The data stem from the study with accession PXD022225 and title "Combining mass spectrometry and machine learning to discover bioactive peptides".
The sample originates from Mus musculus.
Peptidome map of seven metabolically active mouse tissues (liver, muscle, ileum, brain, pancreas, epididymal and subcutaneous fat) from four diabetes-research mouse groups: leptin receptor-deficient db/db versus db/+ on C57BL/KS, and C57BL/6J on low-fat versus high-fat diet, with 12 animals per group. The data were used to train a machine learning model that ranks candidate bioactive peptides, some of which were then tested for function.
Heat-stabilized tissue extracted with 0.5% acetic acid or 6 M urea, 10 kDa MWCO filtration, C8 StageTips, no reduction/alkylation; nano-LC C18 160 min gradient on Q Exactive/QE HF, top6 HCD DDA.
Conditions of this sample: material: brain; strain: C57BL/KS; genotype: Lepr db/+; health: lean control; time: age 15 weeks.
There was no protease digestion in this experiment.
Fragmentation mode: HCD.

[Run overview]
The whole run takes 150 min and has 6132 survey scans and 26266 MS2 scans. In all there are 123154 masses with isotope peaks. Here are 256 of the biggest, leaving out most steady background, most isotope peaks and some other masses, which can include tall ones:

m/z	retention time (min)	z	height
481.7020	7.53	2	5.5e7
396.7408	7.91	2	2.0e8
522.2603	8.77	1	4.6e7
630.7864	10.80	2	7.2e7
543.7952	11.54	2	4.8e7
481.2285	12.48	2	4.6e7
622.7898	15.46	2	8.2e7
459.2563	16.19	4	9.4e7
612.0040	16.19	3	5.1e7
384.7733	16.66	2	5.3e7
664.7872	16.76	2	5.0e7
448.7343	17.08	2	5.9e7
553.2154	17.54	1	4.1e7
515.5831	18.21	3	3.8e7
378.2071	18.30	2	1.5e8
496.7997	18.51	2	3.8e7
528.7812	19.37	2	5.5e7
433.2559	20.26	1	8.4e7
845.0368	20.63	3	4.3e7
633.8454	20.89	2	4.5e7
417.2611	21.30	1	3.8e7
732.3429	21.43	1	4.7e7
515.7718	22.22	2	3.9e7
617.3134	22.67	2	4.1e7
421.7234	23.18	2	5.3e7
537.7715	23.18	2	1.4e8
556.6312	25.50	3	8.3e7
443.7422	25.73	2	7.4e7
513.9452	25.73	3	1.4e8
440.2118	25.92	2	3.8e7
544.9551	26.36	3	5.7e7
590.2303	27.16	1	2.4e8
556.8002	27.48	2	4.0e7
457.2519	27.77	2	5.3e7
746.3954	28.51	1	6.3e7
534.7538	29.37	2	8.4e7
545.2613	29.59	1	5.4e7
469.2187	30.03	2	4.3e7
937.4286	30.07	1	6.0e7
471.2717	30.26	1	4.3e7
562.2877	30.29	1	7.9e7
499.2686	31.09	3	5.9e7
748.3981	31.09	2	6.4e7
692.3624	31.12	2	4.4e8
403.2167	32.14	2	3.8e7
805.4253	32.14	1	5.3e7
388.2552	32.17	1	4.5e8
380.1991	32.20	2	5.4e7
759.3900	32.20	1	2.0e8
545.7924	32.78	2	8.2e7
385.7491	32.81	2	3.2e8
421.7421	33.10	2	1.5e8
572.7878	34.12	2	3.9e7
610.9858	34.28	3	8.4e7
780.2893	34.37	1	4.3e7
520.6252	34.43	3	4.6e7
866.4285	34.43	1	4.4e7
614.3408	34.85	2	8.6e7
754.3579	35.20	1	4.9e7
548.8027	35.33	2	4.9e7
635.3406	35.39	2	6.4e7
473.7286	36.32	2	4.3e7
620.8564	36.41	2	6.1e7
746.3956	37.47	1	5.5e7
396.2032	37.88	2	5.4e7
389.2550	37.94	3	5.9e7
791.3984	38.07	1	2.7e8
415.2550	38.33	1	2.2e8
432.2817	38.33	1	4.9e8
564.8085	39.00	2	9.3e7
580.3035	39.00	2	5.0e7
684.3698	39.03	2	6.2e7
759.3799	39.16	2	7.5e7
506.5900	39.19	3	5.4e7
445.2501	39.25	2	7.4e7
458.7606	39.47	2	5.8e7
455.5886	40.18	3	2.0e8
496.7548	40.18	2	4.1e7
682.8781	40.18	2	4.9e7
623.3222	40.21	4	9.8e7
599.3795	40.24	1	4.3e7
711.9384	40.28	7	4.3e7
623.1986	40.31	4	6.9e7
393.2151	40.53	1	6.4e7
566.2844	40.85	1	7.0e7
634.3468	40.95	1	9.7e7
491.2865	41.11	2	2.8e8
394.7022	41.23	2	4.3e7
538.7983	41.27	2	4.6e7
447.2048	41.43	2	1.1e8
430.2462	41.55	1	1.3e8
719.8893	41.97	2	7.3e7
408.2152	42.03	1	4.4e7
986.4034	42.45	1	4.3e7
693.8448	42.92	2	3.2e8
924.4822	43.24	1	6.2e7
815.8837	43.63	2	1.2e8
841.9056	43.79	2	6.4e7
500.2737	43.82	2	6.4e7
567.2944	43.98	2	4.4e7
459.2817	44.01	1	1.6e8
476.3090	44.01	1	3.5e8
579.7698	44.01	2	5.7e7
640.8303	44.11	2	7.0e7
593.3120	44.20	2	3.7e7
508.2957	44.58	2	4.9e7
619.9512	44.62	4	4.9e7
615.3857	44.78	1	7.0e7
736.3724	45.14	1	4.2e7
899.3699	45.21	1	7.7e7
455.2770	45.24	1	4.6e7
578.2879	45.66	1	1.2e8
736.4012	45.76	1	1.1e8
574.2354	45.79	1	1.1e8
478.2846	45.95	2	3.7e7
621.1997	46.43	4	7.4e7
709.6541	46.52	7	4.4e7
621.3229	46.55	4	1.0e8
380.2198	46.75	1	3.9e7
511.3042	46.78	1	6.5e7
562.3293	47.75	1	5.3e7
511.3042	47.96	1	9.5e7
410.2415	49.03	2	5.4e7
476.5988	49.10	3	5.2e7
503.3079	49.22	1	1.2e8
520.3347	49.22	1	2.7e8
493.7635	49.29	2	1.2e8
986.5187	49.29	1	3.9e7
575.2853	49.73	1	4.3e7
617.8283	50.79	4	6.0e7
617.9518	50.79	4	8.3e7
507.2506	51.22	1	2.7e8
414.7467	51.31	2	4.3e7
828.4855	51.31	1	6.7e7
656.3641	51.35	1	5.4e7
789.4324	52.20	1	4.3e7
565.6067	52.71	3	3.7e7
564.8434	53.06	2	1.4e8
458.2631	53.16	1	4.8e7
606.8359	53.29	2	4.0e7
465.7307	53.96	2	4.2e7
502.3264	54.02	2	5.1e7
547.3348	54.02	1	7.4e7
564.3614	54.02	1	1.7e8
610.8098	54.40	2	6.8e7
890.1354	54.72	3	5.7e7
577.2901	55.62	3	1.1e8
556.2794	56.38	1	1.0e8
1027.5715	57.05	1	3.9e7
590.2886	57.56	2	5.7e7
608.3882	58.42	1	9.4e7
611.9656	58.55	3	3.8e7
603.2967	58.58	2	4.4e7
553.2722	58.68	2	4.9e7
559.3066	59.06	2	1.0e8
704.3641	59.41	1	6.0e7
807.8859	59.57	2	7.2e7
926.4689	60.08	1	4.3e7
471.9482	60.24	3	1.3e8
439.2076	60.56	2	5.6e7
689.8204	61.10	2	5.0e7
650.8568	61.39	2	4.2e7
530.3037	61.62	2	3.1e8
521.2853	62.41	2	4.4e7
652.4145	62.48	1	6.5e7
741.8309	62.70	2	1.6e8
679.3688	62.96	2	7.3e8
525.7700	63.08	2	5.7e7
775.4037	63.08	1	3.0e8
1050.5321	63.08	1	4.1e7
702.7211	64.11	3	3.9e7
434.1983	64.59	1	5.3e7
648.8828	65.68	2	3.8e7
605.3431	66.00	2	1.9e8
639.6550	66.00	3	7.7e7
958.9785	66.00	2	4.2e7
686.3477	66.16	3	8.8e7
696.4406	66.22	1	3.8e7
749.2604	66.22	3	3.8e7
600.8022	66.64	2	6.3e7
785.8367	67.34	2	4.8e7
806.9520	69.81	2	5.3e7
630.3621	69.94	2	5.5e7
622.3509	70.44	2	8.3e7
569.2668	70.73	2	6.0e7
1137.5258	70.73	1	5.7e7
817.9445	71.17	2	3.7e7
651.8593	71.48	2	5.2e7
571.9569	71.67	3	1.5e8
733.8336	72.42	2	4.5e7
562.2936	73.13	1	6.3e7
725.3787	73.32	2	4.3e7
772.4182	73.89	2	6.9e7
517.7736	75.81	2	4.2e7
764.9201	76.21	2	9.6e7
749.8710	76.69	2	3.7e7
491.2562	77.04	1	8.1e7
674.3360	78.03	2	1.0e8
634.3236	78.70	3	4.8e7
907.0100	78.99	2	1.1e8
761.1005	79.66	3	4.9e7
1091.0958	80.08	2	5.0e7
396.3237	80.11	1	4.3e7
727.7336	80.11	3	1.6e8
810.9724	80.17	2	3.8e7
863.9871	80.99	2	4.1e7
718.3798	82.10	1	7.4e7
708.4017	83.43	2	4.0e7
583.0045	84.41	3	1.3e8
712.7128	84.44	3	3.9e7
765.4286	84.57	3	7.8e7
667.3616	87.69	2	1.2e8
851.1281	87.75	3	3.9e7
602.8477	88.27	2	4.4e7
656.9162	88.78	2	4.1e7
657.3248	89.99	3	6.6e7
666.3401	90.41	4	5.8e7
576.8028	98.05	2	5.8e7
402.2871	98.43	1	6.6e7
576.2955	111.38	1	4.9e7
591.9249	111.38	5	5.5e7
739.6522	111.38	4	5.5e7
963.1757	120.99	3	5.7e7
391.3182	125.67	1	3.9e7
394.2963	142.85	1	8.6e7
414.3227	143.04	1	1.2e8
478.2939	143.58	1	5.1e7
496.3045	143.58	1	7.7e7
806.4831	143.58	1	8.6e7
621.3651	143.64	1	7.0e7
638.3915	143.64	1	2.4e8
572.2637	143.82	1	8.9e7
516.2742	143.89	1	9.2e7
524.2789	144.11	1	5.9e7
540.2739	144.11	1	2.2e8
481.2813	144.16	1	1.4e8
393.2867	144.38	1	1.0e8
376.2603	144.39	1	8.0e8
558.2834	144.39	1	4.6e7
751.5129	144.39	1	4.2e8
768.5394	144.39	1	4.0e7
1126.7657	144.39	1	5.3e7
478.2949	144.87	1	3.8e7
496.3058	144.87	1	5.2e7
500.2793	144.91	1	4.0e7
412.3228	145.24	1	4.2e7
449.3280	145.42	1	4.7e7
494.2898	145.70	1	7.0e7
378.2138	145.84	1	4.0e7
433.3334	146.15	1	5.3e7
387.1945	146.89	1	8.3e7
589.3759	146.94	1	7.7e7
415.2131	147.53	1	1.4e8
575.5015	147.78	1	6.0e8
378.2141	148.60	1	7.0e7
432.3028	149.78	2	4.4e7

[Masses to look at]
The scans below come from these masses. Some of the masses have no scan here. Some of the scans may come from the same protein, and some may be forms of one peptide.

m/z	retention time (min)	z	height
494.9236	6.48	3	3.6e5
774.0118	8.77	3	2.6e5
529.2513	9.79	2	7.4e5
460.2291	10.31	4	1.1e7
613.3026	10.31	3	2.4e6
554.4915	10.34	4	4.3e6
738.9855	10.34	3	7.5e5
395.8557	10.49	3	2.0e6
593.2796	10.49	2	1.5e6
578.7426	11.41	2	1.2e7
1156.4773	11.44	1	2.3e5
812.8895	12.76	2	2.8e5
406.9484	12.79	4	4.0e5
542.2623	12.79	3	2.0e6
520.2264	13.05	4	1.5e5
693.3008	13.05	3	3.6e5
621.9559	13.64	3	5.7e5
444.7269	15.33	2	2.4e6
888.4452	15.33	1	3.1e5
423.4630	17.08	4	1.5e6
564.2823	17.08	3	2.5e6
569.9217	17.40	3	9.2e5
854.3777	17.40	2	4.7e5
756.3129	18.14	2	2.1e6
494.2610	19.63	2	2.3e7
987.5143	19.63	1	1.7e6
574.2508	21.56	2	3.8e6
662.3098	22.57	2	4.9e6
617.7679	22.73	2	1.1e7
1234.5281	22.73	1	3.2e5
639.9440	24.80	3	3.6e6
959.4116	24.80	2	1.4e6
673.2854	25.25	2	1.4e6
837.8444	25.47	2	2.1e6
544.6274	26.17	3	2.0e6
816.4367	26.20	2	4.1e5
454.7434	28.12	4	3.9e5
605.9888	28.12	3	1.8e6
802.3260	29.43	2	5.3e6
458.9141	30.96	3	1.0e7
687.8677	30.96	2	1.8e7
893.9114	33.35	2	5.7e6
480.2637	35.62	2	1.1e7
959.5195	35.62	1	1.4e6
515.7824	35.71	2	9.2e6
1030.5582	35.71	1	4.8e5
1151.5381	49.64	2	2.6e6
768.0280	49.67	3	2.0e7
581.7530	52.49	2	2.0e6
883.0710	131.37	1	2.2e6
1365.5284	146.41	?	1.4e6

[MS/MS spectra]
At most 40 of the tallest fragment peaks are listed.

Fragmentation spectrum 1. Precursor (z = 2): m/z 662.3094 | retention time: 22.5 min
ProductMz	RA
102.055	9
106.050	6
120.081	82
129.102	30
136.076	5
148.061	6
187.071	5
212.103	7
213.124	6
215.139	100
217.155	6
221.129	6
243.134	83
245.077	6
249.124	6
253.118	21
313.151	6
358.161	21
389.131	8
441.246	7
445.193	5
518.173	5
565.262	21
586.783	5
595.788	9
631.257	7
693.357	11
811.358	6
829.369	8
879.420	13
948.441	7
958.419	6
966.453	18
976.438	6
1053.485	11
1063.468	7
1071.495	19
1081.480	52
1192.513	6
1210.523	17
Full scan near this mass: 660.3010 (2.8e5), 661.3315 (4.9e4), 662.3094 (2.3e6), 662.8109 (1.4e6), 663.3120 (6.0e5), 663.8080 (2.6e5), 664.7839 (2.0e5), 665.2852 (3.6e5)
Best candidate: IEDSGEKPNTFS (0.99)
Identified fragments:
y1 +S: 106.05
y2 +F: 253.12
y5 +PNT: 565.26
y6 +K: 693.36
y8 +GE: 879.42
y9 +S: 966.45
y10 +D: 1081.48
y11 +E: 1210.52
b2 +IE: 243.13
b3 +D: 358.16
b4 +S: 445.19
b6 +GE: 631.26
b10: 1071.50
y9-H2O: 948.44
y10-H2O: 1063.47
y11-H2O: 1192.51
b10-H2O: 1053.49
a2: 215.14
internal GE: 187.07
internal PN: 212.10
internal TF-CO: 221.13
internal ED: 245.08
internal TF: 249.12
internal PNT: 313.15
internal EDSG: 389.13
internal KPNT: 441.25
imm. E: 102.06
imm. F: 120.08

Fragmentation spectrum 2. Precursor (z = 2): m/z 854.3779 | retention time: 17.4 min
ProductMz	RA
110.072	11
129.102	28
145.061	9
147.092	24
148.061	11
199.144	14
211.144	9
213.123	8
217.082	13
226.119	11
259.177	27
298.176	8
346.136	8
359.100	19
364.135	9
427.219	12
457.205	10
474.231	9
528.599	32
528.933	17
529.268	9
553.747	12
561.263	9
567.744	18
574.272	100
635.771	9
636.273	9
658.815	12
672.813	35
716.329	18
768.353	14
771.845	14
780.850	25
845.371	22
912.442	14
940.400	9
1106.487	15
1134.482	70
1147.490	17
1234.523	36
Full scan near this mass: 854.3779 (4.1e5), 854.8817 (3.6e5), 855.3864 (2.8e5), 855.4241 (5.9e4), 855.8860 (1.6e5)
Best candidate: SGSNKSSYEGHPLSEE (0.99)
Identified fragments:
y1 +E: 148.06
y3 +SE: 364.14
y5 +PL: 574.27
y7 +GH: 768.35
y10 +SYE: 1147.49
y11 +S: 1234.52
b2 +SG: 145.06
b4 +SN: 346.14
b5 +K: 474.23
b6 +S: 561.26
b9 +SYE: 940.40
b11 +GH: 1134.48
b11++: 567.74
b13++ +PL: 672.81
b14++ +S: 716.33
b15++ +E: 780.85
b5-NH3: 457.21
b15-H2O++: 771.85
a11: 1106.49
p-H2O++: 845.37
internal PL: 211.14
internal SE: 217.08
internal PLS: 298.18
internal PLSE: 427.22
imm. H: 110.07

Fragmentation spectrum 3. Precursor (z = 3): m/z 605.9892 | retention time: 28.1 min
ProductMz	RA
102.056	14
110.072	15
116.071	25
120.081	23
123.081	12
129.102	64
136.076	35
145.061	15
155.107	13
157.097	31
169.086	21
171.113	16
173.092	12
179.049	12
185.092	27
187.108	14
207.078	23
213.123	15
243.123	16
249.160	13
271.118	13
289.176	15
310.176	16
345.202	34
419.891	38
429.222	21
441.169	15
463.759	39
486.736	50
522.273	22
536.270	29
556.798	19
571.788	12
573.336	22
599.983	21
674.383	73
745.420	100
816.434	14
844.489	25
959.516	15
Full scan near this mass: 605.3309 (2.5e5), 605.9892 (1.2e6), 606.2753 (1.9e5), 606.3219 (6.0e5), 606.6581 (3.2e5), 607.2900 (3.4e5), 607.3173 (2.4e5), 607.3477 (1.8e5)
Best candidate: SPKESKEADVATVRLGE (0.90)
Identified fragments:
y5: 573.34
y6 +T: 674.38
y7 +A: 745.42
y8 +V: 844.49
y9 +D: 959.52
y15++: 816.43
b2 +SP: 185.09
b3++ +K: 157.10
b8++: 429.22
b9++ +D: 486.74
b10++ +V: 536.27
b11++ +A: 571.79
p-H2O+++: 599.98
internal VA: 171.11
internal AT: 173.09
imm. E: 102.06

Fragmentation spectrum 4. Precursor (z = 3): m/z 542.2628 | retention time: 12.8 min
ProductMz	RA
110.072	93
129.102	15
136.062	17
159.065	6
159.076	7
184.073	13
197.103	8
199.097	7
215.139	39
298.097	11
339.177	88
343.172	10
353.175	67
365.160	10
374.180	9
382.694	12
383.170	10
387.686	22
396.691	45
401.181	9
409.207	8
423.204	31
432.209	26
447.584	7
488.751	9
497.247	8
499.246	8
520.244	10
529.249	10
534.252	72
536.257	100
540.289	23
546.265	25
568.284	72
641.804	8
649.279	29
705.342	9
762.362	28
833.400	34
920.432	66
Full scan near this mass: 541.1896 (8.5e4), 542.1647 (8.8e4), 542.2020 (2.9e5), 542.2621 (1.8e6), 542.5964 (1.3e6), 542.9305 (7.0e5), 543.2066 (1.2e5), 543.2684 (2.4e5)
Best candidate: GREPGAHSALDTREE (0.99)
Identified fragments:
y4: 534.25
y5 +D: 649.28
y6 +L: 762.36
y7 +A: 833.40
y8 +S: 920.43
y9++ +H: 529.25
y12++ +PGA: 641.80
b3 +GRE: 343.17
b5 +PG: 497.25
b6 +A: 568.28
b7 +H: 705.34
b7++: 353.18
b8++ +S: 396.69
b9++ +A: 432.21
b10++ +L: 488.75
b11++ +D: 546.27
y9-H2O++: 520.24
b2-NH3: 197.10
b8-H2O++: 387.69
a6: 540.29
p-H2O+++: 536.26
internal SA: 159.08
imm. H: 110.07

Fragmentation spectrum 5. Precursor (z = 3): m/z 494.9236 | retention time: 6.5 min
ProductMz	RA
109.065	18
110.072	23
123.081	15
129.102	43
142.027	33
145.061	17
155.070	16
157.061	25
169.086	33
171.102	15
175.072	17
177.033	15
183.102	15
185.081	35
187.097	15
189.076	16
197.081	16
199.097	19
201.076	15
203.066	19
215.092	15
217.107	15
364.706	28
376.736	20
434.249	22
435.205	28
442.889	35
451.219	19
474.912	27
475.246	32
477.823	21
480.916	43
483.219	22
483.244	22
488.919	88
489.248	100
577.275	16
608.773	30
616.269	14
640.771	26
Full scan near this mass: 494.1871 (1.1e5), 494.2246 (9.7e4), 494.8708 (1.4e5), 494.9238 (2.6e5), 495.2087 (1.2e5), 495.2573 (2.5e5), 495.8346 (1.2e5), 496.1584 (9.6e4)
Best candidate: GRGSEEDRAPRPR (0.60)
Identified fragments:
y6++: 376.74
y7++ +D: 434.25
b6: 616.27
b8-H2O++: 435.21
p-H2O+++: 488.92
p-NH3+++: 489.25

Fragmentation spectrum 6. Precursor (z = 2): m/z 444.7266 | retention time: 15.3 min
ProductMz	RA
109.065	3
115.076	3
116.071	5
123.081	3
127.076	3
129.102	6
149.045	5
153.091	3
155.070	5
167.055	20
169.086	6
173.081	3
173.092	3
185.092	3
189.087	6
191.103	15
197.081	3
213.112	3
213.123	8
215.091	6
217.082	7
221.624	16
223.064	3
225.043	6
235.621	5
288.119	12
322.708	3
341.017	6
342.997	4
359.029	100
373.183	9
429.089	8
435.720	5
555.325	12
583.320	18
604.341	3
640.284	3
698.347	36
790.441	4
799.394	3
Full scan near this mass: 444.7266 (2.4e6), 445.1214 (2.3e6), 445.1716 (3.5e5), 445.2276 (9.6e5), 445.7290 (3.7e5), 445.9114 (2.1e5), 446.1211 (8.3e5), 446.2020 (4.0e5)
Best candidate: RESPIDTA (0.99)
Identified fragments:
y2 +TA: 191.10
b3 +RES: 373.18
b4++ +P: 235.62
b5 +I: 583.32
b6 +D: 698.35
b7 +T: 799.39
y2-H2O: 173.09
y3-H2O: 288.12
a5: 555.33
p-H2O++: 435.72

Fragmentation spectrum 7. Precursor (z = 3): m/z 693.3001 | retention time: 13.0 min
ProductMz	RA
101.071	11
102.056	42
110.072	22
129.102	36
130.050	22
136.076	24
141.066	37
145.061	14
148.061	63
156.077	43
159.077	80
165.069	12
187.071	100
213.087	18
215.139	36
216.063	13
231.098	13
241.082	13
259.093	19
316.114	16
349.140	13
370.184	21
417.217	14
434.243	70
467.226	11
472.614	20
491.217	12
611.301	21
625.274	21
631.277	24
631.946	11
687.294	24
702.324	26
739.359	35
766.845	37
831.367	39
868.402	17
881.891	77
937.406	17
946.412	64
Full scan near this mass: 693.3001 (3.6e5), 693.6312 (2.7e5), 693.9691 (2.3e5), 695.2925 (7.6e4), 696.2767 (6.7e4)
Best candidate: GEETEEERSYEGANGRQH (0.99)
Identified fragments:
y1 +H: 156.08
y5: 611.30
y7 +GA: 739.36
y7++: 370.18
y8 +E: 868.40
y12++: 702.32
y13++ +E: 766.85
y14++ +E: 831.37
y15++ +T: 881.89
y16++ +E: 946.41
y16+++: 631.28
b2 +GE: 187.07
b3 +E: 316.11
y16-H2O++: 937.41
a2: 159.08
p-H2O+++: 687.29
internal ET-H2O: 213.09
internal ET: 231.10
internal EE-H2O: 241.08
internal EE: 259.09
imm. Q: 101.07
imm. E: 102.06
imm. H: 110.07
imm. Y: 136.08

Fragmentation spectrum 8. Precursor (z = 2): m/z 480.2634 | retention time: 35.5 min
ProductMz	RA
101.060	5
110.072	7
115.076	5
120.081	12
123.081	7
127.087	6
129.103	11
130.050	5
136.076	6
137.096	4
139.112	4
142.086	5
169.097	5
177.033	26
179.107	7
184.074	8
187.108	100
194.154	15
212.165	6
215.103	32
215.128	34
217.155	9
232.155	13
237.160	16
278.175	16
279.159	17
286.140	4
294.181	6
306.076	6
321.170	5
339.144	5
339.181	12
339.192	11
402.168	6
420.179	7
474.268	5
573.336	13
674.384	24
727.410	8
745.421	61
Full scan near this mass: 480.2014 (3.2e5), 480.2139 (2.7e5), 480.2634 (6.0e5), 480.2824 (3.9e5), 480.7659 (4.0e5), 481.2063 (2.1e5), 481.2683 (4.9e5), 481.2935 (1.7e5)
Compared with scan 3, this peptide measures about 856.43 Da lighter. Shared peaks include that scan's y5, y6 and y7.
Best candidate: DVATVRLGE (0.99)
Identified fragments:
y4: 474.27
y5 +V: 573.34
y6 +T: 674.38
y7 +A: 745.42
b2 +DV: 215.10
b3 +A: 286.14
y1-H2O: 130.05
y7-H2O: 727.41
a2: 187.11

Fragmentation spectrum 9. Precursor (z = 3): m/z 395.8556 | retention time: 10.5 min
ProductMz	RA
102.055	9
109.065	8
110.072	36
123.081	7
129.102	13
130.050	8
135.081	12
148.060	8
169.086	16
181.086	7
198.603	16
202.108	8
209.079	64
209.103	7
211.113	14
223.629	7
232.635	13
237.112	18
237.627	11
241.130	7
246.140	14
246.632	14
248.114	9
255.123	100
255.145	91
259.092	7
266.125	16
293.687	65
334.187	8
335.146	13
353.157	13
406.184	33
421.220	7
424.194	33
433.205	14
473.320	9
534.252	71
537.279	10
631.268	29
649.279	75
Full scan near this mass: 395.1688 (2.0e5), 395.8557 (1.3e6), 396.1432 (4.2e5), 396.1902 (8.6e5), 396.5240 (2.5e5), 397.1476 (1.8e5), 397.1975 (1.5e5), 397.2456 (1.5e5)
Against scan 4, this peptide measures about 439.22 Da lighter. The peaks in common include that scan's y4 and y5. Shifted by that mass: scan 4's b7 to 266.13 (b3 here).
Best candidate: GAHSALDTREE (0.99)
Identified fragments:
y1 +E: 148.06
y3 +RE: 433.21
y4 +T: 534.25
y5 +D: 649.28
b3 +GAH: 266.13
b4 +S: 353.16
b5 +A: 424.19
b6 +L: 537.28
y1-H2O: 130.05
y2-H2O: 259.09
y5-H2O: 631.27
b3-H2O: 248.11
b4-H2O: 335.15
b5-H2O: 406.18
internal AH: 209.10
imm. E: 102.06
imm. H: 110.07

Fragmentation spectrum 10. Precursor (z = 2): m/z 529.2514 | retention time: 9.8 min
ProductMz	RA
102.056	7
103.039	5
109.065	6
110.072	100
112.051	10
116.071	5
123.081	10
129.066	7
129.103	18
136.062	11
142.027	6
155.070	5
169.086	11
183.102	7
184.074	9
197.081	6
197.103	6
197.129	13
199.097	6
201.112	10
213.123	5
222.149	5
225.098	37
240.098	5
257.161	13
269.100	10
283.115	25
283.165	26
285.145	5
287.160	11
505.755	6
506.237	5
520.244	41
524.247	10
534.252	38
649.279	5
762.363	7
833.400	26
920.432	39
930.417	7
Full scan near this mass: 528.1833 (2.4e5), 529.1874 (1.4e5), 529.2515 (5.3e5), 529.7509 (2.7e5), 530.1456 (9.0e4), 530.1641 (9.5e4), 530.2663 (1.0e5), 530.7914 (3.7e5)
Compared with scan 9, this peptide measures about 128.06 Da lighter. The peaks in common include scan 9's y4 and y5. Shifted by that mass: scan 9's b4 to 225.10 (b2 here).
Best candidate: HSALDTREE (0.99)
Identified fragments:
y4: 534.25
y5 +D: 649.28
y6 +L: 762.36
y7 +A: 833.40
y8 +S: 920.43
b2 +HS: 225.10
b5 +ALD: 524.25
b5-H2O: 506.24
a2: 197.10
p-H2O++: 520.24
imm. E: 102.06
imm. H: 110.07

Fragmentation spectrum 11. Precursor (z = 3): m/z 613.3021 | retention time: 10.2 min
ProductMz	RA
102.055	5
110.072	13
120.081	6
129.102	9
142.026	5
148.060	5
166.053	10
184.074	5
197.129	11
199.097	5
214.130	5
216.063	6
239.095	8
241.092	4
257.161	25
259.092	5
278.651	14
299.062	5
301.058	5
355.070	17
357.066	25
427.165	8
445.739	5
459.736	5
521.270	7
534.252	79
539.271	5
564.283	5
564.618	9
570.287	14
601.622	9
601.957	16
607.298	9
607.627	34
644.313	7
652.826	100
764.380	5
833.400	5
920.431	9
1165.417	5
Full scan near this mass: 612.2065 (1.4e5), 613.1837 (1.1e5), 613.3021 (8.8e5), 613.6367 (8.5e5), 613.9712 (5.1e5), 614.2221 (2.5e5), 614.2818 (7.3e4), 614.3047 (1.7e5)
Relative to scan 4, the neutral mass is about 213.12 Da heavier. Recurring here: scan 4's y4, y7 and y8. Shifted by that mass, divided by the ion's charge: that scan's b7++ to 459.74 (b9++ here), b11++ to 652.83 (b13++ here).
Best candidate: GRGREPGAHSALDTREE (0.90)
Identified fragments:
y1 +E: 148.06
y4 +TRE: 534.25
y7 +ALD: 833.40
y8 +S: 920.43
b2 +GR: 214.13
b5++ +GRE: 278.65
b9++: 459.74
b13++: 652.83
y2-H2O: 259.09
b5-NH3: 539.27
b8-NH3: 764.38
b13-NH3++: 644.31
p-H2O+++: 607.30
p-NH3+++: 607.63
imm. E: 102.06
imm. H: 110.07

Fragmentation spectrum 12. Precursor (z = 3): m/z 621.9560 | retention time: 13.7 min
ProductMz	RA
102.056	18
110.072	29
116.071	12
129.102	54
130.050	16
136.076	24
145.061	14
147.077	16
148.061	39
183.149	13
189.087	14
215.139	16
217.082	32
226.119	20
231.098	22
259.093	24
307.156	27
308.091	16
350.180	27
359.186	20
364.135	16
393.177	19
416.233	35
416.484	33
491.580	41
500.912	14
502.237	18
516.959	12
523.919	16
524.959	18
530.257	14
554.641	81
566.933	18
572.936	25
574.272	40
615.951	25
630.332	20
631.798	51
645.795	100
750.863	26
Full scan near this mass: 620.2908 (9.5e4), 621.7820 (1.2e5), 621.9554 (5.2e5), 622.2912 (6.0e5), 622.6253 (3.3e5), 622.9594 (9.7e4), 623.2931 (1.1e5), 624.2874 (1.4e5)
Against scan 2, this peptide measures about 156.10 Da heavier. The peaks in common include scan 2's y1, y3 and y5. Moved by the same mass, divided by the ion's charge: scan 2's b4 to 502.24 (b5 here), b5 to 630.33 (b6 here), b11++ to 645.80 (b12++ here), b13++ to 750.86 (b14++ here).
Best candidate: RSGSNKSSYEGHPLSEE (0.90)
Identified fragments:
y1 +E: 148.06
y3 +SE: 364.14
y5 +PL: 574.27
b5: 502.24
b6 +K: 630.33
b7++ +S: 359.19
b12++: 645.80
b14++ +PL: 750.86
y1-H2O: 130.05
y2-H2O: 259.09
b6-NH3++: 307.16
b7-H2O++: 350.18
p-H2O+++: 615.95
internal SG: 145.06
internal SE-CO: 189.09
internal SE: 217.08
imm. E: 102.06
imm. H: 110.07
imm. Y: 136.08

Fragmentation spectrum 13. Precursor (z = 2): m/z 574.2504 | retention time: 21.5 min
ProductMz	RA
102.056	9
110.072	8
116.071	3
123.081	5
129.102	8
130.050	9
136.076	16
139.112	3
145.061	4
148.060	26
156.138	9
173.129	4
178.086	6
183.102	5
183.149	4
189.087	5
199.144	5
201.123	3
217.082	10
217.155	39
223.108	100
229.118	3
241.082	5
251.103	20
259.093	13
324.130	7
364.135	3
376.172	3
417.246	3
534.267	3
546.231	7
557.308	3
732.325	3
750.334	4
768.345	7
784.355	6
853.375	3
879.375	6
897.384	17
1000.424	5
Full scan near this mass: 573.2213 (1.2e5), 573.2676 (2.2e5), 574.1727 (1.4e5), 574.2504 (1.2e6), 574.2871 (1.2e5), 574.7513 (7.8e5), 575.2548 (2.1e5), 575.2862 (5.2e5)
Relative to scan 2, the neutral mass is about 560.25 Da lighter. Recurring here: scan 2's y1, y3 and y7.
Best candidate: SYEGHPLSEE (0.85)
Identified fragments:
y1 +E: 148.06
y3 +SE: 364.14
y7: 768.35
y8 +E: 897.38
b2 +SY: 251.10
b7: 784.36
b9 +SE: 1000.42
y1-H2O: 130.05
y2-H2O: 259.09
y7-H2O: 750.33
y8-H2O: 879.38
b8-H2O: 853.38
a2: 223.11
internal LS-CO: 173.13
internal SE-CO: 189.09
internal LS: 201.12
internal SE: 217.08
imm. H: 110.07
imm. Y: 136.08

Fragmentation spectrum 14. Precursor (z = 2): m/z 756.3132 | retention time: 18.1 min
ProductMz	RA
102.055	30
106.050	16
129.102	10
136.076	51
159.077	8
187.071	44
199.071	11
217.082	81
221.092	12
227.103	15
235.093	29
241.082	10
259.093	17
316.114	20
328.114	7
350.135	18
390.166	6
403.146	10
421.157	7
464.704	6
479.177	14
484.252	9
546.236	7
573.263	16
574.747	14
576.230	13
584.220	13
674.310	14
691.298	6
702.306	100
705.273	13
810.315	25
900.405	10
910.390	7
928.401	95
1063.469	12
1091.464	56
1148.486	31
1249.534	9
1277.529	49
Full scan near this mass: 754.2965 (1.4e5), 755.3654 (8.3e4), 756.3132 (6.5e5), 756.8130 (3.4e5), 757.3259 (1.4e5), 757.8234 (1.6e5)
Best candidate: RASEEEPEYGEES (0.99)
Identified fragments:
y1 +S: 106.05
y2 +E: 235.09
y4 +GE: 421.16
y5 +Y: 584.22
y7 +PE: 810.32
b5: 573.26
b6 +E: 702.31
b8 +PE: 928.40
b8++: 464.70
b9 +Y: 1091.46
b9++: 546.24
b10 +G: 1148.49
b10++: 574.75
b11 +E: 1277.53
y2-H2O: 217.08
y4-H2O: 403.15
b8-H2O: 910.39
a6: 674.31
a8: 900.41
a9: 1063.47
a11: 1249.53
internal AS: 159.08
internal GE: 187.07
internal YG: 221.09
internal EP: 227.10
internal EE-H2O: 241.08
internal EE: 259.09
internal GEE: 316.11
internal EYG: 350.14
internal PEY: 390.17
internal EYGE: 479.18
internal PEYGE: 576.23
internal PEYGEE: 705.27
imm. E: 102.06
imm. Y: 136.08

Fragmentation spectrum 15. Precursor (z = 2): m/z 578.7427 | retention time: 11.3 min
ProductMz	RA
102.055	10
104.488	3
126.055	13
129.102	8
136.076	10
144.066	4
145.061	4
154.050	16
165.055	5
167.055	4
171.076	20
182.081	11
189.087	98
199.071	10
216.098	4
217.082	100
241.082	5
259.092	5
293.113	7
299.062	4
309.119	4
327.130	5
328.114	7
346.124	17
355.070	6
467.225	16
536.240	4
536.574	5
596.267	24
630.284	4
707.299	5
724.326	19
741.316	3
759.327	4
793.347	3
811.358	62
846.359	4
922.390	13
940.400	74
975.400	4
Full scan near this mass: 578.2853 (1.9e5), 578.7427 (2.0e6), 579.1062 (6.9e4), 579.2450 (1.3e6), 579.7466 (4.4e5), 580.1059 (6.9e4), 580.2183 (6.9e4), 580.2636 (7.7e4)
Best candidate: SEESQEREY (0.99)
Identified fragments:
y1 +Y: 182.08
y3 +RE: 467.23
y4 +E: 596.27
y5 +Q: 724.33
y6 +S: 811.36
y7 +E: 940.40
b2 +SE: 217.08
b3 +E: 346.12
b7: 846.36
b8 +E: 975.40
y2-H2O: 293.11
y5-NH3: 707.30
y6-H2O: 793.35
y7-H2O: 922.39
b2-H2O: 199.07
b3-H2O: 328.11
a2: 189.09
internal SQ: 216.10
internal EE-H2O: 241.08
internal EE: 259.09
imm. E: 102.06
imm. Y: 136.08

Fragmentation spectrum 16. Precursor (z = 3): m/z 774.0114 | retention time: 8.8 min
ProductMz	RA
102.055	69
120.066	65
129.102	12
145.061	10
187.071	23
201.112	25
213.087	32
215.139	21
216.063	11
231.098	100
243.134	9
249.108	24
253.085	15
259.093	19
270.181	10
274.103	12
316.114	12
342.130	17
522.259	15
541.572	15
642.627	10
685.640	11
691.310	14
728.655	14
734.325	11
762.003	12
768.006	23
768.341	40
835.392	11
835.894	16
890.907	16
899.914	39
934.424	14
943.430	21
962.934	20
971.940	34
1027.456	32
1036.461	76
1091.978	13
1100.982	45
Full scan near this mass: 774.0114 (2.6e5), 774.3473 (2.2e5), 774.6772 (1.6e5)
Best candidate: ELEEKTHSREQSSQESGEET (0.90)
Identified fragments:
y1 +T: 120.07
y2 +E: 249.11
b2 +EL: 243.13
b14++: 835.39
b15++ +E: 899.91
b16++ +S: 943.43
b17++ +G: 971.94
b18++ +E: 1036.46
b19++ +E: 1100.98
y2-H2O: 231.10
b15-H2O++: 890.91
b16-H2O++: 934.42
b17-H2O++: 962.93
b18-H2O++: 1027.46
b19-H2O++: 1091.98
a1: 102.06
a2: 215.14
p-H2O+++: 768.01
p-NH3+++: 768.34
internal SG: 145.06
internal GE: 187.07
internal EE: 259.09
internal ESG: 274.10
internal GEE: 316.11
b14++ 13C: 835.89

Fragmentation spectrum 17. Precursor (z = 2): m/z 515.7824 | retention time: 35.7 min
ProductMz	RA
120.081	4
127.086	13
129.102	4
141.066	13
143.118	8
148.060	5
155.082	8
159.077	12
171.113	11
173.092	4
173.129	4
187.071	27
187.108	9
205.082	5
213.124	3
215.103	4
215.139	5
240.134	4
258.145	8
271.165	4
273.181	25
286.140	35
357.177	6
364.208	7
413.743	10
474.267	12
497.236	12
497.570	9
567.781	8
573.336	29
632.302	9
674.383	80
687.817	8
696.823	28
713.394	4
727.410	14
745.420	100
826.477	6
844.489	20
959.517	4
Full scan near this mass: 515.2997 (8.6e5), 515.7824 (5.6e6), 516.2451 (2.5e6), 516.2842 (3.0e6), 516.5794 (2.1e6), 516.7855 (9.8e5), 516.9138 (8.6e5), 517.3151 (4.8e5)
Against scan 8, the neutral mass is about 71.04 Da heavier. Recurring here: that scan's y4, y5, y6 and y7. Moved by the same mass: scan 8's b2 to 286.14 (b3 here), b3 to 357.18 (b4 here).
Best candidate: ADVATVRLGE (0.99)
Identified fragments:
y1 +E: 148.06
y2 +G: 205.08
y4 +RL: 474.27
y5 +V: 573.34
y6 +T: 674.38
y7 +A: 745.42
y8 +V: 844.49
y9 +D: 959.52
b2 +AD: 187.07
b3 +V: 286.14
b4 +A: 357.18
b7 +TVR: 713.39
b8 +L: 826.48
b8++: 413.74
y7-H2O: 727.41
y7-H2O++: 364.21
a2: 159.08
a3: 258.15
internal VA-CO: 143.12
internal AT-H2O: 155.08
internal VA: 171.11
internal AT: 173.09
internal DV-CO: 187.11
internal DV: 215.10

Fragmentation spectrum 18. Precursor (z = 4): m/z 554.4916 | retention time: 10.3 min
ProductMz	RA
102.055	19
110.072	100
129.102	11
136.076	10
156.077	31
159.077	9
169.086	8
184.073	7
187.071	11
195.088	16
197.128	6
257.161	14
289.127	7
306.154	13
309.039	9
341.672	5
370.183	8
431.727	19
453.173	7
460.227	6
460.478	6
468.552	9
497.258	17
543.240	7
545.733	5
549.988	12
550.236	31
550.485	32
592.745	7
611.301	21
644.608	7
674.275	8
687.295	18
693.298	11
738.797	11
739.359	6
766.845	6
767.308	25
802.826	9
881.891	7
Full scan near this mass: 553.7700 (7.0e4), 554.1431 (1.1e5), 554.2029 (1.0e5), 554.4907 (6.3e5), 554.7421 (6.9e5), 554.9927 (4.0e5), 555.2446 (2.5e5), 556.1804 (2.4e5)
Relative to scan 7, the neutral mass is about 137.06 Da heavier. The peaks in common include scan 7's y1, y5, y7, y7++, y13++ and y15++. Shifted by that mass: that scan's b3 to 453.17 (b4 here).
Best candidate: HGEETEEERSYEGANGRQH (0.99)
Identified fragments:
y1 +H: 156.08
y4 +GRQ: 497.26
y5 +N: 611.30
y5++: 306.15
y6++ +A: 341.67
y7 +G: 739.36
y7++: 370.18
y12+++: 468.55
y13++ +E: 766.85
y15++ +TE: 881.89
y18+++ +GEE: 693.30
b2 +HG: 195.09
b4 +EE: 453.17
b10++: 592.75
b11++ +Y: 674.28
b12++ +E: 738.80
b13++ +G: 767.31
b14++ +A: 802.83
b17+++ +NGR: 644.61
b18+++ +Q: 687.30
p-H2O++++: 549.99
p-NH3++++: 550.24
internal GE-CO: 159.08
internal GE: 187.07
imm. E: 102.06
imm. H: 110.07
imm. Y: 136.08
p-NH3++++ 13C: 550.49

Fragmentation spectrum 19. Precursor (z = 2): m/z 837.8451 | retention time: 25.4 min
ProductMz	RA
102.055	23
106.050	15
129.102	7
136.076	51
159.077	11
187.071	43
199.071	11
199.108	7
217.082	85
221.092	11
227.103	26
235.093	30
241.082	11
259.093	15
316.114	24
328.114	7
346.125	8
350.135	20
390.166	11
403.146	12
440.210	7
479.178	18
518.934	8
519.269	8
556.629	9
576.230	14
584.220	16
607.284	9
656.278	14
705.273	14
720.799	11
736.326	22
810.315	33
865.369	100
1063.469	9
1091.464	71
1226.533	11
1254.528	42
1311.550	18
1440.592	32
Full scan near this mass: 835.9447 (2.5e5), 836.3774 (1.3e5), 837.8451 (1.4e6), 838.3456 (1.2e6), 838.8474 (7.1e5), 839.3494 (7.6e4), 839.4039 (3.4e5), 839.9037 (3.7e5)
Against scan 14, this peptide measures about 163.06 Da heavier. The peaks in common include that scan's y1, y2, y5 and y7. Moved by the same mass: that scan's b5 to 736.33 (b6 here), b6 to 865.37 (b7 here), b8 to 1091.46 (b9 here), b9 to 1254.53 (b10 here), b10 to 1311.55 (b11 here).
Best candidate: YRASEEEPEYGEES (0.99)
Identified fragments:
y1 +S: 106.05
y2 +E: 235.09
y5 +YGE: 584.22
y7 +PE: 810.32
b5: 607.28
b6 +E: 736.33
b7 +E: 865.37
b9 +PE: 1091.46
b10 +Y: 1254.53
b11 +G: 1311.55
b11++: 656.28
b12 +E: 1440.59
b12++: 720.80
y2-H2O: 217.08
y3-H2O: 346.13
y4-H2O: 403.15
a9: 1063.47
a10: 1226.53
internal AS: 159.08
internal GE: 187.07
internal EP-CO: 199.11
internal YG: 221.09
internal EP: 227.10
internal EE-H2O: 241.08
internal EE: 259.09
internal GEE: 316.11
internal EYG: 350.14
internal PEY: 390.17
internal EYGE: 479.18
internal PEYGE: 576.23
internal PEYGEE: 705.27
imm. E: 102.06
imm. Y: 136.08

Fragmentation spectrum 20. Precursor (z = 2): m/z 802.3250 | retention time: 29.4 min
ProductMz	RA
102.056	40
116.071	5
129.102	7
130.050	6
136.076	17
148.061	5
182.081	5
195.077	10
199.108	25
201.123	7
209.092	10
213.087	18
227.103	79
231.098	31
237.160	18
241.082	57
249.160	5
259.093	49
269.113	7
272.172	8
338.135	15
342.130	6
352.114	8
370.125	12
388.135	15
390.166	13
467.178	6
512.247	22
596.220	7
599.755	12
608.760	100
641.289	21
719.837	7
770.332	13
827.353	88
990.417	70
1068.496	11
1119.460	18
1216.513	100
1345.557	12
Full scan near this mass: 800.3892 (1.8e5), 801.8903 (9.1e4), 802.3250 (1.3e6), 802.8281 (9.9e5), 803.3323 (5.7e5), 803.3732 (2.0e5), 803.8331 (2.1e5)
Best candidate: EEEPEYGEESRSY (0.99)
Identified fragments:
y1 +Y: 182.08
y2 +S: 269.11
y4 +SR: 512.25
y5 +E: 641.29
y6 +E: 770.33
y7 +G: 827.35
y8 +Y: 990.42
y9 +E: 1119.46
y10 +P: 1216.51
y10++: 608.76
y11 +E: 1345.56
b2 +EE: 259.09
b3 +E: 388.14
y10-H2O++: 599.76
b2-H2O: 241.08
b3-H2O: 370.13
b4-H2O: 467.18
b5-H2O: 596.22
a1: 102.06
a2: 231.10
internal EP-CO: 199.11
internal EP-H2O: 209.09
internal EP: 227.10
internal PEY: 390.17
imm. Y: 136.08

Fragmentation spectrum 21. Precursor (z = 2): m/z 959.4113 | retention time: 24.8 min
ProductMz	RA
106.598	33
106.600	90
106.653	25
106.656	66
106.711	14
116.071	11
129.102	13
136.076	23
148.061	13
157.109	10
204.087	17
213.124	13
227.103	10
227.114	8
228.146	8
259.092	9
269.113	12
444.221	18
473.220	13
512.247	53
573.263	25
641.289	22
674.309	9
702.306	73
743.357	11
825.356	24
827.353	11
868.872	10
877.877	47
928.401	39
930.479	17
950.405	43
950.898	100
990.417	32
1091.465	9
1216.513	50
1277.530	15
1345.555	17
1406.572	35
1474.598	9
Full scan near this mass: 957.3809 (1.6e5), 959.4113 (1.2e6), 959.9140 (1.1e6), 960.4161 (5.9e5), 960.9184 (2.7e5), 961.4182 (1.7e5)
Relative to scan 20, the neutral mass is about 314.17 Da heavier. The peaks in common include scan 20's y2, y4, y5, y7, y8, y10 and y11. Moved by the same mass: scan 20's b2 to 573.26 (b5 here), b3 to 702.31 (b6 here).
Best candidate: RASEEEPEYGEESRSY (0.99)
Identified fragments:
y2 +SY: 269.11
y4 +SR: 512.25
y5 +E: 641.29
y7 +GE: 827.35
y8 +Y: 990.42
y10 +PE: 1216.51
y11 +E: 1345.56
y12 +E: 1474.60
b2 +RA: 228.15
b4 +SE: 444.22
b5 +E: 573.26
b6 +E: 702.31
b8 +PE: 928.40
b9 +Y: 1091.47
b11 +GE: 1277.53
b12 +E: 1406.57
b14++ +SR: 825.36
b15++ +S: 868.87
a6: 674.31
p-H2O++: 950.41
p-NH3++: 950.90
internal EP: 227.10
internal EE: 259.09
imm. Y: 136.08

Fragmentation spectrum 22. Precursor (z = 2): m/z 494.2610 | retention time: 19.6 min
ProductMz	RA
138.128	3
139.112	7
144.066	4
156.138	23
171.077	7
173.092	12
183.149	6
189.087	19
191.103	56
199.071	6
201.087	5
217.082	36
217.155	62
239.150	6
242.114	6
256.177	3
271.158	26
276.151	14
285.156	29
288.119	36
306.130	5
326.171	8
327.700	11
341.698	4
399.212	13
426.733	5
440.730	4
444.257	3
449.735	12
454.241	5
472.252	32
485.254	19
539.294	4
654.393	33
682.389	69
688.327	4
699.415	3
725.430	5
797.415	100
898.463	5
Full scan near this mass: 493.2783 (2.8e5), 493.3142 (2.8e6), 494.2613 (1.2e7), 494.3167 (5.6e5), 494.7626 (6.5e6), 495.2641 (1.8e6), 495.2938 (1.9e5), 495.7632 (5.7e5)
Against scan 6, this peptide measures about 99.07 Da heavier. The peaks in common include scan 6's y2. Moved by the same mass, divided by the ion's charge: scan 6's b3 to 472.25 (b4 here), b4++ to 285.16 (b5++ here), b5 to 682.39 (b6 here), b6 to 797.42 (b7 here), b7 to 898.46 (b8 here).
Best candidate: VRESPIDTA (0.99)
Identified fragments:
y2 +TA: 191.10
y3 +D: 306.13
b2 +VR: 256.18
b4 +ES: 472.25
b5++ +P: 285.16
b6 +I: 682.39
b6++: 341.70
b7 +D: 797.42
b7++: 399.21
b8 +T: 898.46
b8++: 449.74
y2-H2O: 173.09
y3-H2O: 288.12
b2-NH3: 239.15
b4-H2O: 454.24
b5-H2O++: 276.15
b8-H2O++: 440.73
a4: 444.26
a6: 654.39
p-H2O++: 485.25
internal ES-CO: 189.09
internal ES-H2O: 199.07
internal ES: 217.08
internal PID: 326.17

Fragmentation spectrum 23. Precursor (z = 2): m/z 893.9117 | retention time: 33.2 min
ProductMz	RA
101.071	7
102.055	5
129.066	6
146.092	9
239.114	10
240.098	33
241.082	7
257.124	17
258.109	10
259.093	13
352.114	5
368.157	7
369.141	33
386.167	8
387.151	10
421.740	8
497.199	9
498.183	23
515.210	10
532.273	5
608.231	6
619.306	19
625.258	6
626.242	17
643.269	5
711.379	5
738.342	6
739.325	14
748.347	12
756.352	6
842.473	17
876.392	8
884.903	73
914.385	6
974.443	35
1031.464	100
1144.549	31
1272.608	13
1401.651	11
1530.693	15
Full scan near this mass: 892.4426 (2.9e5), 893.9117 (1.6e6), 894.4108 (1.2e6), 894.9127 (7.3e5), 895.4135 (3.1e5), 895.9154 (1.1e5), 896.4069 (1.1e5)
Best candidate: QQEEQLGPEESREEV (0.99)
Identified fragments:
y4: 532.27
y5 +S: 619.31
y6 +E: 748.35
y8 +PE: 974.44
y9 +G: 1031.46
y10 +L: 1144.55
y11 +Q: 1272.61
y12 +E: 1401.65
y13 +E: 1530.69
b2 +QQ: 257.12
b3 +E: 386.17
b4 +E: 515.21
b5 +Q: 643.27
b6 +L: 756.35
b2-H2O: 239.11
b2-NH3: 240.10
b3-H2O: 368.16
b3-NH3: 369.14
b4-H2O: 497.20
b4-NH3: 498.18
b5-H2O: 625.26
b5-NH3: 626.24
b6-H2O: 738.34
b6-NH3: 739.33
a1: 101.07
p-H2O++: 884.90
internal EE-H2O: 241.08
internal QE: 258.11
internal EE: 259.09
internal QEE: 387.15
imm. E: 102.06

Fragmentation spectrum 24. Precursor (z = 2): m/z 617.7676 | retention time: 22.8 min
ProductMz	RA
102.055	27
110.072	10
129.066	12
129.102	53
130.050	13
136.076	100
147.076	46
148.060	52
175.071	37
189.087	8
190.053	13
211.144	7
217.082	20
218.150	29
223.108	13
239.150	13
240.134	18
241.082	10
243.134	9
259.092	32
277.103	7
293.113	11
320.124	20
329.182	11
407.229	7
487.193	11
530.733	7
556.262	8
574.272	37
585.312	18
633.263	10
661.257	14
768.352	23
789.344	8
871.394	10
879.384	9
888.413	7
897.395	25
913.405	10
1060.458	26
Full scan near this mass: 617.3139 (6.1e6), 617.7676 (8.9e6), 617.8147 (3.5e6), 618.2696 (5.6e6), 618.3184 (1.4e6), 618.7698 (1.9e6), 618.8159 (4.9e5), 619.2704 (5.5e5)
Relative to scan 13, this peptide measures about 87.03 Da heavier. Recurring here: scan 13's y1, y7 and y8. Moved by the same mass: that scan's b7 to 871.39 (b8 here).
Best candidate: SSYEGHPLSEE (0.99)
Identified fragments:
y1 +E: 148.06
y2 +E: 277.10
y5 +PLS: 574.27
y7 +GH: 768.35
y8 +E: 897.40
y9 +Y: 1060.46
y9++: 530.73
b2 +SS: 175.07
b6: 661.26
b8 +PL: 871.39
y1-H2O: 130.05
y2-H2O: 259.09
y5-H2O: 556.26
y8-H2O: 879.38
b3-H2O: 320.12
a2: 147.08
a6: 633.26
internal SE-CO: 189.09
internal PL: 211.14
internal SE: 217.08
internal YE: 293.11
internal YEGH: 487.19
imm. E: 102.06
imm. H: 110.07
imm. Y: 136.08

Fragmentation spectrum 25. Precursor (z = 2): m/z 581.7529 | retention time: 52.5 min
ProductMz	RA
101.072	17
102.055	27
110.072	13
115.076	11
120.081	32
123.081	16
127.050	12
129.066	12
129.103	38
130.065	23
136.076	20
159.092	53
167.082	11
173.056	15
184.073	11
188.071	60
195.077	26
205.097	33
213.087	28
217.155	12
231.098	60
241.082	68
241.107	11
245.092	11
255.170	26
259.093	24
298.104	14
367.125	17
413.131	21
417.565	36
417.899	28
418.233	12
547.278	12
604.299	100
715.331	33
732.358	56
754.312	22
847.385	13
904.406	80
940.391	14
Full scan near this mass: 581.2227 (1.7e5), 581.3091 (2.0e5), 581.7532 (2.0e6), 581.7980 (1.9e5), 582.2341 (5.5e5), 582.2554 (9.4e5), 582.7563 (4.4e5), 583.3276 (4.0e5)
Best candidate: EEGDQGRWW (0.99)
Identified fragments:
y1 +W: 205.10
y3 +RW: 547.28
y4 +G: 604.30
y5 +Q: 732.36
y6 +D: 847.39
y7 +G: 904.41
b2 +EE: 259.09
y5-NH3: 715.33
b2-H2O: 241.08
b3-H2O: 298.10
b4-H2O: 413.13
b7-H2O: 754.31
b8-H2O: 940.39
a1: 102.06
a2: 231.10
internal GD: 173.06
imm. Q: 101.07
imm. W: 159.09

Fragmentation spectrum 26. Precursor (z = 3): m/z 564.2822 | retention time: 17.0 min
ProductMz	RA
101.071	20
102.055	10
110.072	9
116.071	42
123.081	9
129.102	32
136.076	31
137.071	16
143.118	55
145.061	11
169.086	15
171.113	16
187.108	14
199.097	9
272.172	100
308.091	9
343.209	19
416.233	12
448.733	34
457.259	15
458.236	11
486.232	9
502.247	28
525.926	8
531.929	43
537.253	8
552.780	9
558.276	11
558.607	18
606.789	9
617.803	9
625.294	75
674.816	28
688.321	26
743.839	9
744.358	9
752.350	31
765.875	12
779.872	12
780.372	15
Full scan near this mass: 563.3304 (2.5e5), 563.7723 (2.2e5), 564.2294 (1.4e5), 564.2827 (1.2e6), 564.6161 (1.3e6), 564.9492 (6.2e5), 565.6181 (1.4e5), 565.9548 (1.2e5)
Best candidate: GLQYRGRGSEEDRAP (0.99)
Identified fragments:
y1 +P: 116.07
y2 +A: 187.11
y3 +R: 343.21
y4 +D: 458.24
y10++: 537.25
b2 +GL: 171.11
b7++: 416.23
b10++ +GSE: 552.78
b12++ +ED: 674.82
y11-NH3++: 606.79
y12-NH3++: 688.32
y13-NH3++: 752.35
b13-NH3++: 744.36
b14-NH3++: 779.87
a2: 143.12
p-H2O+++: 558.28
p-NH3+++: 558.61
internal GS: 145.06
imm. Q: 101.07
imm. E: 102.06
imm. Y: 136.08
b14-NH3++ 13C: 780.37

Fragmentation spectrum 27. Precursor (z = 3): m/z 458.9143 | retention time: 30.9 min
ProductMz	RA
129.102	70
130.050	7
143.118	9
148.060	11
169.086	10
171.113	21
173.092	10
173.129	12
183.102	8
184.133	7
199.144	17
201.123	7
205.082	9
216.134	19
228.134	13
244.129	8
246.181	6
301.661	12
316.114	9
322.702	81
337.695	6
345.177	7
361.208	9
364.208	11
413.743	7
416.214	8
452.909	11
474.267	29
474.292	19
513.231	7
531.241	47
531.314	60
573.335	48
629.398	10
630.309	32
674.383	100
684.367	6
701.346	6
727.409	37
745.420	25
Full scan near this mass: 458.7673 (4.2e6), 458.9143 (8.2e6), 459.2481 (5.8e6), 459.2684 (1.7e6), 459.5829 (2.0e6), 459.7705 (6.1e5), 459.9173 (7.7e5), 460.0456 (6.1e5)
Against scan 17, the neutral mass is about 344.17 Da heavier. The peaks in common include scan 17's y1, y2, y4, y5, y6 and y7. Shifted by that mass: that scan's b2 to 531.24 (b5 here), b3 to 630.31 (b6 here), b4 to 701.35 (b7 here).
Best candidate: SKEADVATVRLGE (0.99)
Identified fragments:
y1 +E: 148.06
y2 +G: 205.08
y4 +RL: 474.27
y5 +V: 573.34
y6 +T: 674.38
y6++: 337.70
y7 +A: 745.42
b2 +SK: 216.13
b3 +E: 345.18
b3++: 173.09
b4 +A: 416.21
b5 +D: 531.24
b6 +V: 630.31
b7 +A: 701.35
y1-H2O: 130.05
y7-H2O: 727.41
y7-H2O++: 364.21
y8-H2O++: 413.74
b5-H2O: 513.23
p-H2O+++: 452.91
internal VA-CO: 143.12
internal VA: 171.11
internal TV-CO: 173.13
internal TV: 201.12
internal EAD: 316.11

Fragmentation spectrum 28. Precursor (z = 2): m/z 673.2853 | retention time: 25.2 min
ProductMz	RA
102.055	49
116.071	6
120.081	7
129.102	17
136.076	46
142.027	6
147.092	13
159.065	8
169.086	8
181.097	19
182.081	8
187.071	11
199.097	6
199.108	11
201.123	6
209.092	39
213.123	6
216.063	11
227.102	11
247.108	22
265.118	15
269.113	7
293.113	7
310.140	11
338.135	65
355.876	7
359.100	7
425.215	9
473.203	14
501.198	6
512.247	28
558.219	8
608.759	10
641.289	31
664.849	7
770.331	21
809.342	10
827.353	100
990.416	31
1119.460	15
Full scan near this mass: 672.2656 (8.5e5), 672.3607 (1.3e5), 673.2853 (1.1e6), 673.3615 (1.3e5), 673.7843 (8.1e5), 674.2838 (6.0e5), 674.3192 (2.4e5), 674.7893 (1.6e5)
Relative to scan 20, this peptide measures about 258.08 Da lighter. Recurring here: scan 20's y2, y4, y5, y6, y7, y8, y9 and y10++.
Best candidate: EPEYGEESRSY (0.99)
Identified fragments:
y1 +Y: 182.08
y2 +S: 269.11
y3 +R: 425.22
y4 +S: 512.25
y5 +E: 641.29
y6 +E: 770.33
y7 +G: 827.35
y8 +Y: 990.42
y9 +E: 1119.46
y10++ +P: 608.76
b2 +EP: 227.10
y7-H2O: 809.34
b2-H2O: 209.09
b3-H2O: 338.14
b4-H2O: 501.20
b5-H2O: 558.22
a1: 102.06
a2: 199.11
internal GE: 187.07
internal EY-CO: 265.12
internal EY: 293.11
imm. Y: 136.08

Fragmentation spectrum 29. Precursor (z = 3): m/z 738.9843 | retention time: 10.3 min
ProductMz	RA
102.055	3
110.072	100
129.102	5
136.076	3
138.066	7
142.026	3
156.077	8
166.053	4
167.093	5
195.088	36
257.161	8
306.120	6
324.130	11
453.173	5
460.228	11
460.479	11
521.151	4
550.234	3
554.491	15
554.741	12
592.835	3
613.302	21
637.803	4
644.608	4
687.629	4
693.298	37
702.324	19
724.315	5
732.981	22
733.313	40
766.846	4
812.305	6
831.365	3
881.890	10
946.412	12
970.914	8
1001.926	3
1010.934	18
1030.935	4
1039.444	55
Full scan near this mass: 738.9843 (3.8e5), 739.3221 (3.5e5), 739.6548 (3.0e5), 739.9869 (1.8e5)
Same neutral mass as scan 18, in a different charge state and at about the same time. Shared peaks include scan 18's b2, b4, y1, y13++, y15++ and y18+++.
Best candidate: HGEETEEERSYEGANGRQH (0.99)
Identified fragments:
y1 +H: 156.08
y11++: 637.80
y12++ +E: 702.32
y13++ +E: 766.85
y14++ +E: 831.37
y15++ +T: 881.89
y16++ +E: 946.41
y17++ +E: 1010.93
y18++ +G: 1039.44
y18+++: 693.30
b2 +HG: 195.09
b3 +E: 324.13
b4 +E: 453.17
b7 +TEE: 812.31
y1-H2O: 138.07
y17-H2O++: 1001.93
y18-NH3++: 1030.94
b3-H2O: 306.12
a2: 167.09
p-H2O+++: 732.98
p-NH3+++: 733.31
imm. E: 102.06
imm. H: 110.07
imm. Y: 136.08

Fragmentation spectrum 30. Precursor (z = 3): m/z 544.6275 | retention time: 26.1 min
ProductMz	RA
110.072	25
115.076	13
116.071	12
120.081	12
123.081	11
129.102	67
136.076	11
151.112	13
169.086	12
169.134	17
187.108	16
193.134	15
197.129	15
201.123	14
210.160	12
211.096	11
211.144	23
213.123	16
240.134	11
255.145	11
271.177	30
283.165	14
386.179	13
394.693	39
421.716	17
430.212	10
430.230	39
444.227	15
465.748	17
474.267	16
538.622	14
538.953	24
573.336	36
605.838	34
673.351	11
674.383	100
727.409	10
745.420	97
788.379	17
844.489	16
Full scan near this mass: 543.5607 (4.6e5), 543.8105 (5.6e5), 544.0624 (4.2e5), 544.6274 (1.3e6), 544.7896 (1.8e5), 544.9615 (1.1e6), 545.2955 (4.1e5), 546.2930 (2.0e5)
Compared with scan 3, the neutral mass is about 184.09 Da lighter. Shared peaks include scan 3's y5, y6, y7 and y8. Shifted by that mass, divided by the ion's charge: that scan's b9++ to 394.69 (b7++ here), b10++ to 444.23 (b8++ here).
Best candidate: KESKEADVATVRLGE (0.90)
Identified fragments:
y4: 474.27
y5 +V: 573.34
y6 +T: 674.38
y7 +A: 745.42
y8 +V: 844.49
b6: 673.35
b7 +D: 788.38
b7++: 394.69
b8++ +V: 444.23
y7-H2O: 727.41
b2-H2O: 240.13
b7-NH3++: 386.18
p-H2O+++: 538.62
p-NH3+++: 538.95
internal TV: 201.12

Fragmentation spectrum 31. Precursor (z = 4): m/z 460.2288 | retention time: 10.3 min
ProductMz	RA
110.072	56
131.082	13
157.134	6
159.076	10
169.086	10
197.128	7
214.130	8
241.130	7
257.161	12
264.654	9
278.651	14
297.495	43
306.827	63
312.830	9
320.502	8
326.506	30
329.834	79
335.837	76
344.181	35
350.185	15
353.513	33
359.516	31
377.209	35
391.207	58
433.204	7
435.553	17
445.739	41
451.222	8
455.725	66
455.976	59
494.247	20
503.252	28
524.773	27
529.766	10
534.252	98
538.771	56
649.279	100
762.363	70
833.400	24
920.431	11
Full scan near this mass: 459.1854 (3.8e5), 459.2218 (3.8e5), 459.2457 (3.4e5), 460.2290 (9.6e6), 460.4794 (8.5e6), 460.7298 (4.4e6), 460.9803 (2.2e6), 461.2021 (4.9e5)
Same neutral mass as scan 11, in a different charge state and at about the same time. Recurring here: scan 11's b2, b5++, y4, y7 and y8.
Best candidate: GRGREPGAHSALDTREE (0.99)
Identified fragments:
y3 +REE: 433.20
y4 +T: 534.25
y5 +D: 649.28
y6 +L: 762.36
y7 +A: 833.40
y8 +S: 920.43
b2 +GR: 214.13
b5++ +GRE: 278.65
b8++ +PGA: 391.21
b9+++ +H: 306.83
b10++ +S: 503.25
b10+++: 335.84
b11++ +A: 538.77
b11+++: 359.52
b13+++ +LD: 435.55
b9-NH3++: 451.22
b10-H2O++: 494.25
b11-H2O++: 529.77
p-H2O++++: 455.73
p-NH3++++: 455.98
internal SA-CO: 131.08
internal SA: 159.08
imm. H: 110.07

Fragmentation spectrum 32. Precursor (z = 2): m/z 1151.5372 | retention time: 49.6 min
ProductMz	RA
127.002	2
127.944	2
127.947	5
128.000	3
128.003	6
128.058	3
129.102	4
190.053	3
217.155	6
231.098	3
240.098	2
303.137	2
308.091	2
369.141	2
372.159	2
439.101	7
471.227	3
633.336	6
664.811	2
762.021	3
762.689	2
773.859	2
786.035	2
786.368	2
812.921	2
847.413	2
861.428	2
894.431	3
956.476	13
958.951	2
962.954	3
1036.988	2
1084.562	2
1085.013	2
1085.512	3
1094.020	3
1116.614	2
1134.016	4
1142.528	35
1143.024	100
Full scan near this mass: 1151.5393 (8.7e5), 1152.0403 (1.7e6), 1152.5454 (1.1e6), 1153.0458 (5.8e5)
Best candidate: QQEEQLGPEESREEVRFPD (0.90)
Identified fragments:
y2 +PD: 231.10
y5 +VRF: 633.34
y13++: 773.86
y15++ +QL: 894.43
y16++ +E: 958.95
b16++: 962.95
b18++ +FP: 1085.01
b2-NH3: 240.10
b3-NH3: 369.14
p-H2O++: 1142.53
p-NH3++: 1143.02
b18++ 13C: 1085.51

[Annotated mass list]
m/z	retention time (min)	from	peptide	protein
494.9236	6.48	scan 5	GRGSEEDRAPRPR (uncertain)	Chgb, if the peptide is right
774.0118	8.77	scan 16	ELEEKTHSREQSSQESGEET	Chgb
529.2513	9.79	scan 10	HSALDTREE	Chgb
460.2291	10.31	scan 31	GRGREPGAHSALDTREE	Chgb
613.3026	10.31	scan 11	GRGREPGAHSALDTREE	Chgb
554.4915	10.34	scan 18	HGEETEEERSYEGANGRQH	Chgb
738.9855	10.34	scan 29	HGEETEEERSYEGANGRQH	Chgb
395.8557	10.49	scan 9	GAHSALDTREE	Chgb
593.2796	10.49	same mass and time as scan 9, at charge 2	GAHSALDTREE	Chgb
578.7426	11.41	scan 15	SEESQEREY	Chgb
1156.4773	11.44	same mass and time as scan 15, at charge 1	SEESQEREY	Chgb
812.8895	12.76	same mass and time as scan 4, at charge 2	GREPGAHSALDTREE	Chgb
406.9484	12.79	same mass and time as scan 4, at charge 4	GREPGAHSALDTREE	Chgb
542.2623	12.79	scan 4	GREPGAHSALDTREE	Chgb
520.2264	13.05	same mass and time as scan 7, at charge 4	GEETEEERSYEGANGRQH	Chgb
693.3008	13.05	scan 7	GEETEEERSYEGANGRQH	Chgb
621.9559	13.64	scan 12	RSGSNKSSYEGHPLSEE	Chgb
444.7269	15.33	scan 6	RESPIDTA	Chgb
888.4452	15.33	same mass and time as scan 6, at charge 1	RESPIDTA	Chgb
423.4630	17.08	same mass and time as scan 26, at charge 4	GLQYRGRGSEEDRAP	Chgb
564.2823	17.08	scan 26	GLQYRGRGSEEDRAP	Chgb
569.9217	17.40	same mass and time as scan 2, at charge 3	SGSNKSSYEGHPLSEE	Chgb
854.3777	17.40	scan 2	SGSNKSSYEGHPLSEE	Chgb
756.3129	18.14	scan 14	RASEEEPEYGEES	Chgb
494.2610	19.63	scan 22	VRESPIDTA	Chgb
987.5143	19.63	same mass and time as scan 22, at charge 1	VRESPIDTA	Chgb
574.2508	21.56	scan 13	SYEGHPLSEE	Chgb
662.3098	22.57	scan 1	IEDSGEKPNTFS	Chgb
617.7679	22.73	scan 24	SSYEGHPLSEE	Chgb
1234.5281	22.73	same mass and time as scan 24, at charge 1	SSYEGHPLSEE	Chgb
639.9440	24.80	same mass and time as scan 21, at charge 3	RASEEEPEYGEESRSY	Chgb
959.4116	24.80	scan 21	RASEEEPEYGEESRSY	Chgb
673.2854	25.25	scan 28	EPEYGEESRSY	Chgb
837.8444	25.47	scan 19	YRASEEEPEYGEES	Chgb
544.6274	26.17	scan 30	KESKEADVATVRLGE	Chgb
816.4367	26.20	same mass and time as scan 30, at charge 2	KESKEADVATVRLGE	Chgb
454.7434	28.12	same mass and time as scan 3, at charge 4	SPKESKEADVATVRLGE	Chgb
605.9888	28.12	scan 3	SPKESKEADVATVRLGE	Chgb
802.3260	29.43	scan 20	EEEPEYGEESRSY	Chgb
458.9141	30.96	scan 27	SKEADVATVRLGE	Chgb
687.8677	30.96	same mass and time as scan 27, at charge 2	SKEADVATVRLGE	Chgb
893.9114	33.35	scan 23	QQEEQLGPEESREEV	Chgb
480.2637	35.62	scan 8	DVATVRLGE	Chgb
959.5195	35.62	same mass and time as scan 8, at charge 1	DVATVRLGE	Chgb
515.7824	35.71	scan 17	ADVATVRLGE	Chgb
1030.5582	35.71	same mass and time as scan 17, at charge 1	ADVATVRLGE	Chgb
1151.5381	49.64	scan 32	QQEEQLGPEESREEVRFPD	Chgb
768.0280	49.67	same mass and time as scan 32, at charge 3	QQEEQLGPEESREEVRFPD	Chgb
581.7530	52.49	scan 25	EEGDQGRWW	Chgb
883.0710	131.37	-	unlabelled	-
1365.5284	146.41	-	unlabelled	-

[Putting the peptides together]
- Scans 1, 2, 3, 4, 6, 7, 8, 9, 10, 11, 12, 13, 14, 15, 16, 17, 18, 19, 20, 21, 22, 23, 24, 25, 26, 27, 28, 29, 30, 31 and 32: 29 peptides of Secretogranin-1 (Chgb, P16014). These scans cover residues 187-198, 222-241, 294-310, 314-330, 339-355, 357-371, 375-383, 399-417, 419-435, 446-454 and 474-501 of its 677 residues. Scan 5 may belong here too.